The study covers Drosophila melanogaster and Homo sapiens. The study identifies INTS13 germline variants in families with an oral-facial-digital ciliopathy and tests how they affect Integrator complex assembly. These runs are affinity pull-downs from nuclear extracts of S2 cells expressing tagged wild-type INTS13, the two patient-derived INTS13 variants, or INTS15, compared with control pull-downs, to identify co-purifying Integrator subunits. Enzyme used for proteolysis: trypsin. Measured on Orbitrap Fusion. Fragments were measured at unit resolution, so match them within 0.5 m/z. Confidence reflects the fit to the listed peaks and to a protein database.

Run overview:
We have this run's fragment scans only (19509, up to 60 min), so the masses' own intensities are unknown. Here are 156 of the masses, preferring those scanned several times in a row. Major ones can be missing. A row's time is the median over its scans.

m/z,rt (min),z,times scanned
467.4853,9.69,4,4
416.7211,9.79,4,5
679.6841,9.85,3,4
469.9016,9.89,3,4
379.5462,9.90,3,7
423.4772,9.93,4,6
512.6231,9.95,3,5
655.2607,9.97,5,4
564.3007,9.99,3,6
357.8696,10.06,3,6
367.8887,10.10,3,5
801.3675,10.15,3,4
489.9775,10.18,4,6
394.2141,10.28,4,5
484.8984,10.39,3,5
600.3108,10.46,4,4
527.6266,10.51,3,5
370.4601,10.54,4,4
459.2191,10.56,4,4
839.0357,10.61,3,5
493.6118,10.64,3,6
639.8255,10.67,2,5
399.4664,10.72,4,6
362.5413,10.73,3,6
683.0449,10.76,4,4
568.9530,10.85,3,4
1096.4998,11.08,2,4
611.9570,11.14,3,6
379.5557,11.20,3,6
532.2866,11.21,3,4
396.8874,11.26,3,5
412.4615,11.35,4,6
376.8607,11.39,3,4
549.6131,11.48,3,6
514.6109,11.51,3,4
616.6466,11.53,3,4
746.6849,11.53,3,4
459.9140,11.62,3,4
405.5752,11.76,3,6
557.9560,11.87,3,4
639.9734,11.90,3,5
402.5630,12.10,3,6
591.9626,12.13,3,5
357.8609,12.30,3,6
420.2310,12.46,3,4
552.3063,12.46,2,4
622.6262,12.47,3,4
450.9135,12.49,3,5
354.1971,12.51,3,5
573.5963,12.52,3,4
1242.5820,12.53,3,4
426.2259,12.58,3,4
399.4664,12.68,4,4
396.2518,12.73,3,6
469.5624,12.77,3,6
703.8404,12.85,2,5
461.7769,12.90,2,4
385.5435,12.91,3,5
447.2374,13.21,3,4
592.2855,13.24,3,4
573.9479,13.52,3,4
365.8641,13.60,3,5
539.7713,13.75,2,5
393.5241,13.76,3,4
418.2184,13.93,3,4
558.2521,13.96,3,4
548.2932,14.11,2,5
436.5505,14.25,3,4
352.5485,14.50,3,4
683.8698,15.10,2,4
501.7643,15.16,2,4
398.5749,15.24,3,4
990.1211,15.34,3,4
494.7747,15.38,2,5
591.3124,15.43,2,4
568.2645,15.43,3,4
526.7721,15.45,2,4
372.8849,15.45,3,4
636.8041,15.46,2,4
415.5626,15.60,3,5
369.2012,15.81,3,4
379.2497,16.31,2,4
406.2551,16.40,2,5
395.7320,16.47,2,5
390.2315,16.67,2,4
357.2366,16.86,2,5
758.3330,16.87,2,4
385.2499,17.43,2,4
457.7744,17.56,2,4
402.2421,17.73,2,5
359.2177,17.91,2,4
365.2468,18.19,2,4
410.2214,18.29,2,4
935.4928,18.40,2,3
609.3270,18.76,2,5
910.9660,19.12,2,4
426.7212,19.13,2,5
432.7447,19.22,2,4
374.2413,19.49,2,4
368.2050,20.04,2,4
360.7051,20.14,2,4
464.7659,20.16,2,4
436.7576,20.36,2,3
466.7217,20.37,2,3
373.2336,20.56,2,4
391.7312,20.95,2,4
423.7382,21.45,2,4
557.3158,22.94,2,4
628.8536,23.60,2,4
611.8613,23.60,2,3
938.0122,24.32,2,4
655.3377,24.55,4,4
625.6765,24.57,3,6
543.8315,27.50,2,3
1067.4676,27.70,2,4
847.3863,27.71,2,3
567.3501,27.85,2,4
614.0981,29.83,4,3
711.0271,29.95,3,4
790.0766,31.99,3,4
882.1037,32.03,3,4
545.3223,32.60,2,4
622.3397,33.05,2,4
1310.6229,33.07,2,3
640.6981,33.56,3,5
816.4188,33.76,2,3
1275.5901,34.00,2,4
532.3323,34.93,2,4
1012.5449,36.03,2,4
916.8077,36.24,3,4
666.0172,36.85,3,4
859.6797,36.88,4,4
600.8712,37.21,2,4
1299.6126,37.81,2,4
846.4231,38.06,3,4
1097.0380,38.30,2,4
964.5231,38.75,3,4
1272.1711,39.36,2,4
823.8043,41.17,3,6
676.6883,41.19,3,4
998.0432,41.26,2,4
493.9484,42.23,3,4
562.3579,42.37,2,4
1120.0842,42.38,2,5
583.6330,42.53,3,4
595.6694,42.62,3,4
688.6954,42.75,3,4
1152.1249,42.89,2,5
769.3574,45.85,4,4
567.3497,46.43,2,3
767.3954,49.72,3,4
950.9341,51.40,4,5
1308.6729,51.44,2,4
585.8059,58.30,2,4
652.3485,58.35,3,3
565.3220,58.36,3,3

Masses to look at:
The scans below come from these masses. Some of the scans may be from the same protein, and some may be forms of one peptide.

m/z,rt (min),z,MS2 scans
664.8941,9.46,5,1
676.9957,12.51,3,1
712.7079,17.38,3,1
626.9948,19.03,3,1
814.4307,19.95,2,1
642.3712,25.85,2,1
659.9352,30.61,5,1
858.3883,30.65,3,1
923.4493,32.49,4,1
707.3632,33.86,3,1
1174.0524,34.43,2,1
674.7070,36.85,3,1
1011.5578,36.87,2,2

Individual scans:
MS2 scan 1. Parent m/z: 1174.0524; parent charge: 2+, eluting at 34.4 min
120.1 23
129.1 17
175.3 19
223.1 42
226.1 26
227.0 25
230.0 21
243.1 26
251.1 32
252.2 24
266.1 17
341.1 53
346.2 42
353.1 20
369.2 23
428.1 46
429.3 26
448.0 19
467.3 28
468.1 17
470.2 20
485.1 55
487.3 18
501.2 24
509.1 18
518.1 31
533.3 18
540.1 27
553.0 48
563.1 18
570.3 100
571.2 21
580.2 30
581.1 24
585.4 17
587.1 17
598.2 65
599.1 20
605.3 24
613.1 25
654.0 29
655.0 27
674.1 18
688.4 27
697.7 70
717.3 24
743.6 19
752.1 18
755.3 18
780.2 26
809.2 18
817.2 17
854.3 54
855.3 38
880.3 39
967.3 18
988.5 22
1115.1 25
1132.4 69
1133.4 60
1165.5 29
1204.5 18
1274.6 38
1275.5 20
Top candidate: SPQDGIFAGTVAAYDSLNAMYR
Confidence: 90%
What each peak is:
| m/z | ion |
|---|---|
| 120.1 | Imm-F |
| 428.1 | b4 |
| 485.1 | b5 |
| 540.1 | y4 |
| 580.2 | b6-18 |
| 598.2 | b6 |
| 599.1 | b6 M+1 |
| 717.3 | a7 |
| 854.3 | y7 |
| 855.3 | y7 M+1 |
| 1132.4 | y9 |
| 1133.4 | y9 M+1 |
| 1274.6 | y11 |
| 1275.5 | y11 M+1 |

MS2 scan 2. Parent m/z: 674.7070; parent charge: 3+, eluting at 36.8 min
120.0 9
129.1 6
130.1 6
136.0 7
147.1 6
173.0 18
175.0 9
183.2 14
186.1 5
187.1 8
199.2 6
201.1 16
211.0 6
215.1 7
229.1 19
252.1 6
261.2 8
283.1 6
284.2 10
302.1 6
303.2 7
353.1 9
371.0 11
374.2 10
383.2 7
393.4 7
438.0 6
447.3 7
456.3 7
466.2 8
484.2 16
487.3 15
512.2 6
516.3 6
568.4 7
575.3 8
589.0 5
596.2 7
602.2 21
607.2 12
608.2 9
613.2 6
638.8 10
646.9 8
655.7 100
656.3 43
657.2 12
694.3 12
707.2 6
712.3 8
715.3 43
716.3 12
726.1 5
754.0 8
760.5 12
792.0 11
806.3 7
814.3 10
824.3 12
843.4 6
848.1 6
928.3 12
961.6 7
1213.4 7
Top candidate: SLTSLPLPPGMNVLDLAGAR
Confidence: 99%
What each peak is:
| m/z | ion |
|---|---|
| 173.0 | a2 |
| 175.0 | y1 |
| 183.2 | b2-18 |
| 201.1 | b2 |
| 229.1 | y2-17 |
| 284.2 | b3-18 |
| 302.1 | b3 |
| 303.2 | y3 |
| 371.0 | b4-18 |
| 374.2 | y4 |
| 484.2 | b5-18 |
| 487.3 | y5 |
| 602.2 | y6 |
| 607.2 | y12^2 |
| 646.9 | y13-18^2 |
| 655.7 | y13^2 |
| 694.3 | b7-18 |
| 715.3 | y7 |
| 716.3 | y7 M+1 |
| 814.3 | y8 |
| 928.3 | y9 |
| 1213.4 | y12 |

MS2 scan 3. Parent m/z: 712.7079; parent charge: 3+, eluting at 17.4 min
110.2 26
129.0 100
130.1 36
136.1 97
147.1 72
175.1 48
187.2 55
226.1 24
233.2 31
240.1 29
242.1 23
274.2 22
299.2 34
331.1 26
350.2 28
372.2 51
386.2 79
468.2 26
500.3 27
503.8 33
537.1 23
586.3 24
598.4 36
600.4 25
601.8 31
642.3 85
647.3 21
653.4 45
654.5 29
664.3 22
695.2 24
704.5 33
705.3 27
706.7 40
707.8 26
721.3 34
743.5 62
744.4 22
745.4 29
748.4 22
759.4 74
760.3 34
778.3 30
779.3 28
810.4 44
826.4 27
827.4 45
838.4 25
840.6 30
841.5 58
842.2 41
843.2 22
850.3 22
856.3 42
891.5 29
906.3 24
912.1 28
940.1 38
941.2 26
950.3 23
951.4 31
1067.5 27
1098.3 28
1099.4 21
Top candidate: EKIDGGAGAAAGAGSLYFKPQK
Confidence: 99%
What each peak is:
| m/z | ion |
|---|---|
| 129.0 | y1-18 |
| 136.1 | Imm-Y |
| 147.1 | y1 |
| 240.1 | b2-18 |
| 372.2 | y3 |
| 468.2 | b4-18 |
| 500.3 | y4 |
| 598.4 | y11^2 |
| 600.4 | b6 |
| 647.3 | y5 |
| 706.7 | prec-18^3 |
| 745.4 | b17^2 |
| 810.4 | y6 |
| 826.4 | y18^2 |
| 940.1 | y20^2 |
| 1067.5 | y9 |

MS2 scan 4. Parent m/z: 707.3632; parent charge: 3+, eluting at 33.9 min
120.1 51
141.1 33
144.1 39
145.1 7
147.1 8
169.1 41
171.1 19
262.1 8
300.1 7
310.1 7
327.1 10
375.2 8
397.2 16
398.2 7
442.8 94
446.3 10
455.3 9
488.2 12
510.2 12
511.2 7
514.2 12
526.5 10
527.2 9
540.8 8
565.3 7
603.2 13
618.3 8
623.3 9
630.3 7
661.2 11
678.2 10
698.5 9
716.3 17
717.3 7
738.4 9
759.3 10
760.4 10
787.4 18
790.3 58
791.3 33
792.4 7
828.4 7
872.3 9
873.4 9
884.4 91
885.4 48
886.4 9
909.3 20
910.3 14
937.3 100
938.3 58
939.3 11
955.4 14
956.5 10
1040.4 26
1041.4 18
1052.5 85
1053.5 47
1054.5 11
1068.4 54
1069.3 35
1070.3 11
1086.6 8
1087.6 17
Top candidate: LREDFEFMPAPALDLLDK
Confidence: 99%
What each peak is:
| m/z | ion |
|---|---|
| 120.1 | Imm-F |
| 147.1 | y1 |
| 262.1 | y2 |
| 375.2 | y3 |
| 442.8 | y8^2 |
| 488.2 | y4 |
| 514.2 | b4 |
| 527.2 | y10^2 |
| 603.2 | y5 |
| 661.2 | b5 |
| 716.3 | y6 |
| 717.3 | y6 M+1 |
| 759.3 | b13^2 |
| 787.4 | y7 |
| 790.3 | b6 |
| 791.3 | b6 M+1 |
| 873.4 | b15^2 |
| 884.4 | y8 |
| 885.4 | y8 M+1 |
| 909.3 | a7 |
| 937.3 | b7 |
| 938.3 | b7 M+1 |
| 955.4 | y9 |
| 956.5 | y9 M+1 |
| 1040.4 | a8 |
| 1052.5 | y10 |
| 1053.5 | y10 M+1 |
| 1068.4 | b8 |
| 1069.3 | b8 M+1 |

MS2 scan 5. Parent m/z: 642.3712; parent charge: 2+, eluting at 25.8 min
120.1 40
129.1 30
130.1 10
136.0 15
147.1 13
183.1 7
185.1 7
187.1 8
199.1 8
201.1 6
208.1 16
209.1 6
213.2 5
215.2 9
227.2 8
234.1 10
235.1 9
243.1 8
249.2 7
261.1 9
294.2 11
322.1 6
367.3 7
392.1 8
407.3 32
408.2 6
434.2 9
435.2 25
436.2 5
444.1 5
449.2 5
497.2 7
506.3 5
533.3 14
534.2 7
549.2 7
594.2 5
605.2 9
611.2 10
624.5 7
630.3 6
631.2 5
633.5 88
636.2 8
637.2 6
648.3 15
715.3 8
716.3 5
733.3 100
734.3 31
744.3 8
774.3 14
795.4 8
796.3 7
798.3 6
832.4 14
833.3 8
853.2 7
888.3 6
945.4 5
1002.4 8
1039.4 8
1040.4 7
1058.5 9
Top candidate: QPLLVPPFSASK
Confidence: 99%
What each peak is:
| m/z | ion |
|---|---|
| 120.1 | Imm-F |
| 129.1 | y1-18 |
| 147.1 | y1 |
| 208.1 | b2-18 |
| 234.1 | y2 |
| 322.1 | b3-17 |
| 367.3 | y7^2 |
| 392.1 | y4 |
| 434.2 | b4-18 |
| 435.2 | b4-17 |
| 436.2 | b4-17 M+1 |
| 533.3 | b5-18 |
| 630.3 | b6-18 |
| 633.5 | prec-18^2 |
| 636.2 | y6 |
| 648.3 | b6 |
| 715.3 | y7-18 |
| 733.3 | y7 |
| 734.3 | y7 M+1 |
| 832.4 | y8 |
| 833.3 | y8 M+1 |
| 945.4 | y9 |
| 1058.5 | y10 |

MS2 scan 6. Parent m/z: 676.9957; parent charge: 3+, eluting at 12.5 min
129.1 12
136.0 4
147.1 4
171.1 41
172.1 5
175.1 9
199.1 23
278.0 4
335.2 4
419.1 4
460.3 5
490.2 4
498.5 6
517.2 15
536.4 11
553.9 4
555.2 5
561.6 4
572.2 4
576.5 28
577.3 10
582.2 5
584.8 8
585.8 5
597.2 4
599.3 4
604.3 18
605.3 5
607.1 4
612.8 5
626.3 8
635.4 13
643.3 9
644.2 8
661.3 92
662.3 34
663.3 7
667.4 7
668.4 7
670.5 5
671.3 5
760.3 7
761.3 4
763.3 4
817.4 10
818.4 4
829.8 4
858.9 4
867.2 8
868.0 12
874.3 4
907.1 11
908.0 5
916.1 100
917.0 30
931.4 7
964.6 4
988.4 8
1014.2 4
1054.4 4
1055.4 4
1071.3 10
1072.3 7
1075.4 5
Top candidate: TPPPSHYSSSGGGGVGSGSVVR
Confidence: 99%
What each peak is:
| m/z | ion |
|---|---|
| 136.0 | Imm-Y |
| 171.1 | a2 |
| 175.1 | y1 |
| 199.1 | b2 |
| 460.3 | y4 |
| 517.2 | y5 |
| 599.3 | b6-18 |
| 604.3 | y6 |
| 605.3 | y6 M+1 |
| 635.4 | b14^2 |
| 643.3 | y7-18 or y21^3 |
| 661.3 | y7 |
| 662.3 | y7 M+1 |
| 817.4 | y9 |
| 818.4 | y9 M+1 |
| 907.1 | y20-18^2 |
| 916.1 | y20^2 |
| 931.4 | y11 |
| 964.6 | y21^2 |
| 988.4 | y12 |

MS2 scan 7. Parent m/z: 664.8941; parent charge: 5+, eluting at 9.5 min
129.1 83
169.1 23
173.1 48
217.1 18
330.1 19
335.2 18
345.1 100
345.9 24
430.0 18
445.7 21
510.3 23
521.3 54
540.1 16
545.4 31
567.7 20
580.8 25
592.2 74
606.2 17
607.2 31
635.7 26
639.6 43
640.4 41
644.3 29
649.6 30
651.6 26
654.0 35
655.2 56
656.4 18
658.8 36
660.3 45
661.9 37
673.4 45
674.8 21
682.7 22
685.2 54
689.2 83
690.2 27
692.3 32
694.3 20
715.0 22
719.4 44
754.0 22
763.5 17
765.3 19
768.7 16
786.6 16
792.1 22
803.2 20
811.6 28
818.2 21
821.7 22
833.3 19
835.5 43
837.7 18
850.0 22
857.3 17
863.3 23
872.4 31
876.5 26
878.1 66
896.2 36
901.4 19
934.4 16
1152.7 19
Top candidate: SLKSEDETDEDHVQDHKHGADEEPAADTSK
Confidence: 90%
What each peak is:
| m/z | ion |
|---|---|
| 129.1 | y1-18 |
| 173.1 | a2 |
| 335.2 | y3 |
| 445.7 | b8^2 |
| 521.3 | y5 |
| 545.4 | b5 |
| 567.7 | b10^2 or y11^2 |
| 592.2 | y6 |
| 660.3 | b6 |
| 689.2 | y7 |
| 690.2 | y7 M+1 |
| 792.1 | b21^3 |
| 818.2 | y8 |
| 878.1 | b23^3 |
| 934.4 | b25^3 |

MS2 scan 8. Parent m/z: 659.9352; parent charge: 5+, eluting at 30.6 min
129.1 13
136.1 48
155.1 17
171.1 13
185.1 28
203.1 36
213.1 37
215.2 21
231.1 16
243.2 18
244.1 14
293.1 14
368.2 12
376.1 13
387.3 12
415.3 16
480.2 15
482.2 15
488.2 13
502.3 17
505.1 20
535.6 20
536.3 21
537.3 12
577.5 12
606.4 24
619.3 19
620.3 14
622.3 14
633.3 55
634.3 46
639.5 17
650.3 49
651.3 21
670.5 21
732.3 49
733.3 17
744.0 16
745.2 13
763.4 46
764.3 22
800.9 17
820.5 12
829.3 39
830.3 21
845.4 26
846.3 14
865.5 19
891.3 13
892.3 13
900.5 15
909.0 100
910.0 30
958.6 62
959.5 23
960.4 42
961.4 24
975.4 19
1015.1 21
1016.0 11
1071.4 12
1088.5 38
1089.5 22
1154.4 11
Top candidate: IGLGTHAIPDYEIVSENFHEMLPLHSFTK
Confidence: 99%
What each peak is:
| m/z | ion |
|---|---|
| 129.1 | y1-18 |
| 136.1 | Imm-Y |
| 171.1 | b2 |
| 231.1 | y2-17 |
| 415.3 | y7^2 |
| 482.2 | y4 |
| 488.2 | b10^2 |
| 577.5 | y14^3 |
| 606.4 | y15^3 |
| 619.3 | y5 |
| 622.3 | a7 |
| 639.5 | y16^3 |
| 650.3 | b7 |
| 651.3 | b7 M+1 |
| 670.5 | y11^2 |
| 732.3 | y6 |
| 733.3 | y6 M+1 |
| 744.0 | y12^2 |
| 763.4 | b8 |
| 764.3 | b8 M+1 |
| 800.9 | y13^2 |
| 829.3 | y7 |
| 830.3 | y7 M+1 |
| 845.4 | y21^3 |
| 865.5 | y14^2 |
| 909.0 | y15^2 |
| 958.6 | y16^2 |
| 975.4 | b10 |
| 1015.1 | y17^2 |

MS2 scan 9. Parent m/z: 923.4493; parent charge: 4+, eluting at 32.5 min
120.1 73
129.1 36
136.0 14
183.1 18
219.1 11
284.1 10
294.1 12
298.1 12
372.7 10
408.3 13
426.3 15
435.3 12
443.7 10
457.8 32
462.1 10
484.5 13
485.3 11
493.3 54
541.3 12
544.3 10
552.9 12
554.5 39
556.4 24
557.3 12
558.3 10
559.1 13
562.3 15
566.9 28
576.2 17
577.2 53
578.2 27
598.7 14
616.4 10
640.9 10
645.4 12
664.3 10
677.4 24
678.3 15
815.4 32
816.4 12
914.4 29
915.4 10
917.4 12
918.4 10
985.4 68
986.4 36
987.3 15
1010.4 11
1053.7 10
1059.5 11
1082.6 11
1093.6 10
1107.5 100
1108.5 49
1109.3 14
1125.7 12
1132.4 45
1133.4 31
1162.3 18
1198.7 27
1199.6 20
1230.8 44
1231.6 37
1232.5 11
Top candidate: KIGYNPAAVAFVPISGWHGDNM[+15.9949]LEPSTNMPWFK
Confidence: 90%
What each peak is:
| m/z | ion |
|---|---|
| 120.1 | Imm-F |
| 129.1 | y1-18 |
| 136.0 | Imm-Y |
| 294.1 | y2 |
| 372.7 | b7^2 |
| 408.3 | b8^2 |
| 457.8 | b9^2 |
| 462.1 | b4 or y3-18 |
| 493.3 | b10^2 |
| 554.5 | y9^2 |
| 559.1 | b5-17 or y4-18 |
| 566.9 | b11^2 |
| 576.2 | b5 |
| 577.2 | y4 |
| 578.2 | y4 M+1 |
| 616.4 | b12^2 |
| 815.4 | b8 |
| 816.4 | b8 M+1 |
| 914.4 | b9 |
| 915.4 | b9 M+1 |
| 985.4 | b10 |
| 986.4 | b10 M+1 |
| 1010.4 | y8 |
| 1053.7 | y17^2 |
| 1107.5 | y9 |
| 1108.5 | y9 M+1 |
| 1125.7 | y19^2 or y30-18^3 |
| 1132.4 | b11 |
| 1133.4 | b11 M+1 |
| 1230.8 | y21^2 |

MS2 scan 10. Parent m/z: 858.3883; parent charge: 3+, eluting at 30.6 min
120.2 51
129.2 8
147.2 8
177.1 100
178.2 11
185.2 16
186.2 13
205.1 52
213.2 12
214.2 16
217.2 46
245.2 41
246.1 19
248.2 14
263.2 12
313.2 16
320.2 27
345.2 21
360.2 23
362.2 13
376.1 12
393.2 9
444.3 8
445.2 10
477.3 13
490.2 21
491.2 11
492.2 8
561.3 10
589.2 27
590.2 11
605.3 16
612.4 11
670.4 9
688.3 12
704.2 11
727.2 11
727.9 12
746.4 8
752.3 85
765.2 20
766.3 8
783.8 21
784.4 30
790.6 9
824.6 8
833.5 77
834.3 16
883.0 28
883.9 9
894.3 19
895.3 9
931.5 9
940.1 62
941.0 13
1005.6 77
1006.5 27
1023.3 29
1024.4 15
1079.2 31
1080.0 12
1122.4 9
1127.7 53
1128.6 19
Top candidate: GFDPFMNVVLDDTVEEC[+57.0215]KDNTK
Confidence: 99%
What each peak is:
| m/z | ion |
|---|---|
| 120.2 | Imm-F |
| 147.2 | y1 |
| 177.1 | a2 |
| 205.1 | b2 |
| 248.2 | y2 |
| 320.2 | b3 |
| 345.2 | y3-17 |
| 362.2 | y3 |
| 477.3 | y4 |
| 605.3 | y5 |
| 612.4 | y10^2 |
| 727.2 | y12^2 |
| 752.3 | y19^3 |
| 765.2 | y6 |
| 766.3 | y6 M+1 |
| 783.8 | y13^2 |
| 790.6 | y20^3 |
| 824.6 | y14-18^2 |
| 833.5 | y14^2 |
| 883.0 | y15^2 |
| 894.3 | y7 |
| 895.3 | y7 M+1 |
| 940.1 | y16^2 |
| 1005.6 | y17^2 |
| 1023.3 | y8 |
| 1024.4 | y8 M+1 |
| 1079.2 | y18^2 |
| 1122.4 | y9 |
| 1127.7 | y19^2 |

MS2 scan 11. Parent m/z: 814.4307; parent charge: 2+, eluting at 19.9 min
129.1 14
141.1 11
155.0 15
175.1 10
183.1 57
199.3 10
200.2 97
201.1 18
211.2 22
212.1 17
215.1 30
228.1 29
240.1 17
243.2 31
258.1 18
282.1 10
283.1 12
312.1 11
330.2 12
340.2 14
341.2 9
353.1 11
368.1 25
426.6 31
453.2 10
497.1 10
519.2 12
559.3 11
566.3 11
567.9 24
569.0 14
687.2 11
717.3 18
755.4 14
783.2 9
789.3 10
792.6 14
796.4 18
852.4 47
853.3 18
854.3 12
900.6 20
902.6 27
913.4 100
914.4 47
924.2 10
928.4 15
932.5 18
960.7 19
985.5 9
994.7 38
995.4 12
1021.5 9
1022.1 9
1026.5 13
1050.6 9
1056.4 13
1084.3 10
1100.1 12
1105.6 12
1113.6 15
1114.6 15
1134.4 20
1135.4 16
Top candidate: EQQESLPPTVIASTK
Confidence: 90%
What each peak is:
| m/z | ion |
|---|---|
| 129.1 | y1-18 |
| 240.1 | b2-18 |
| 258.1 | b2 |
| 368.1 | b3-18 |
| 497.1 | b4-18 |
| 519.2 | y5 |
| 687.2 | a6 |
| 913.4 | y9 |
| 914.4 | y9 M+1 |
| 1026.5 | y10 |
| 1113.6 | y11 |

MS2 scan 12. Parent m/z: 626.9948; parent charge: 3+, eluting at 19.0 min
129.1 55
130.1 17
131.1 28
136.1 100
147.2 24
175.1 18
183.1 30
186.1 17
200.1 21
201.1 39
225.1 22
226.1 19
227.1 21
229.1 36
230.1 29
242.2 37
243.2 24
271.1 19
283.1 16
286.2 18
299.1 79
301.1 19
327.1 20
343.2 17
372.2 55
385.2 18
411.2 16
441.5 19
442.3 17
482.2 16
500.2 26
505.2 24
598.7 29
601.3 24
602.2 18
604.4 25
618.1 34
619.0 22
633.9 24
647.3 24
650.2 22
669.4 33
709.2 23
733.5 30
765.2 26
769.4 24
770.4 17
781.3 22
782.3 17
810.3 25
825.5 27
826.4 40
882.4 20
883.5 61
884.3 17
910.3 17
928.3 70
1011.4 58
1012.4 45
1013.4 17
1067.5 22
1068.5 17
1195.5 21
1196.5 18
Compared with scan 3, the neutral mass is about 257.14 Da lighter. Shared peaks include scan 3's y1, y3, y4, y5, y6, y9, y11^2 and y18^2. Shifted by that mass: that scan's b6 to 343.2 (b4 here).
Top candidate: IDGGAGAAAGAGSLYFKPQK
Confidence: 99%
What each peak is:
| m/z | ion |
|---|---|
| 129.1 | y1-18 |
| 136.1 | Imm-Y |
| 147.2 | y1 |
| 201.1 | a2 |
| 229.1 | b2 |
| 286.2 | b3 |
| 343.2 | b4 |
| 372.2 | y3 |
| 500.2 | y4 |
| 598.7 | y11^2 |
| 633.9 | y12^2 |
| 647.3 | y5 |
| 669.4 | y13^2 |
| 733.5 | y15^2 |
| 769.4 | y16^2 |
| 810.3 | y6 |
| 826.4 | y18^2 |
| 883.5 | y19^2 |
| 1067.5 | y9 |
| 1068.5 | y9 M+1 |
| 1195.5 | y11 |
| 1196.5 | y11 M+1 |

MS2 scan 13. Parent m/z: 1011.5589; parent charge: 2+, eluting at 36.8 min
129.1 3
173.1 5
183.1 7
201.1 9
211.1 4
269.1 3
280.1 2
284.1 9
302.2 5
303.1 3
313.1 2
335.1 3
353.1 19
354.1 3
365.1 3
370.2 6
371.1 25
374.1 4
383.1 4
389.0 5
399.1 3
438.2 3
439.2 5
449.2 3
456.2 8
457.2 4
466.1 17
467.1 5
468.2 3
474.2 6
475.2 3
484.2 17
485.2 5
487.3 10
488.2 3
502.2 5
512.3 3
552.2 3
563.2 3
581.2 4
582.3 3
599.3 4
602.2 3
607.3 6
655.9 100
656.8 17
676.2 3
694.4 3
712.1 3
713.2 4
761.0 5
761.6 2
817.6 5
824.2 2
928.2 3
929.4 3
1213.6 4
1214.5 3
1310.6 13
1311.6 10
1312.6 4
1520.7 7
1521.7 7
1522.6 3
Same neutral mass as scan 2, at another charge and at about the same time. Shared peaks include scan 2's b3, y3, y4, y5, y6, y12, y12^2 and y13^2.
Top candidate: SLTSLPLPPGMNVLDLAGAR
Confidence: 99%
What each peak is:
| m/z | ion |
|---|---|
| 173.1 | a2 |
| 183.1 | b2-18 |
| 201.1 | b2 |
| 284.1 | b3-18 |
| 302.2 | b3 |
| 303.1 | y3 |
| 371.1 | b4-18 |
| 374.1 | y4 |
| 389.0 | b4 |
| 474.2 | a5 |
| 484.2 | b5-18 |
| 487.3 | y5 |
| 488.2 | y5 M+1 |
| 502.2 | b5 |
| 581.2 | b6-18 |
| 599.3 | b6 |
| 602.2 | y6 |
| 607.3 | y12^2 |
| 655.9 | y13^2 |
| 694.4 | b7-18 |
| 761.0 | y15^2 |
| 1213.6 | y12 |
| 1214.5 | y12 M+1 |
| 1310.6 | y13 |
| 1311.6 | y13 M+1 |
| 1520.7 | y15 |
| 1521.7 | y15 M+1 |

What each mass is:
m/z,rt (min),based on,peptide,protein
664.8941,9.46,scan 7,SLKSEDETDEDHVQDHKHGADEEPAADTSK,mip130
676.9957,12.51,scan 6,TPPPSHYSSSGGGGVGSGSVVR,Cdk12
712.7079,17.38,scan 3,EKIDGGAGAAAGAGSLYFKPQK,mip130
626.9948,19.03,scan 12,IDGGAGAAAGAGSLYFKPQK,mip130
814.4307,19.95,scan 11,EQQESLPPTVIASTK,Cdk12
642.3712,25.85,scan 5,QPLLVPPFSASK,Cdk12
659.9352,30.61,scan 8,IGLGTHAIPDYEIVSENFHEMLPLHSFTK,mip130
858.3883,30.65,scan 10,GFDPFMNVVLDDTVEEC[+57.0215]KDNTK,SNRPG
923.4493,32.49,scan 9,KIGYNPAAVAFVPISGWHGDNM[+15.9949]LEPSTNMPWFK,eEF1alpha1
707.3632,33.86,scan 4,LREDFEFMPAPALDLLDK,Cdk12
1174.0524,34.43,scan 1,SPQDGIFAGTVAAYDSLNAMYR,mip130
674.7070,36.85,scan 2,SLTSLPLPPGMNVLDLAGAR,Cdk12
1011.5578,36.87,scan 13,SLTSLPLPPGMNVLDLAGAR,Cdk12

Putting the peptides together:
- Scans 1, 3, 7, 8 and 12: 5 peptides of LD07342p (mip130, Q9W542, Drosophila melanogaster). These scans cover residues 420-441, 447-475, 511-532 and 791-820 of its 986 residues.
- Scans 2, 4, 5, 6, 11 and 13: 5 peptides of Cyclin-dependent kinase 12 (Cdk12, Q9VP22, Drosophila melanogaster). These scans cover residues 283-304, 669-680, 687-706, 1060-1077 and 1131-1145 of its 1157 residues.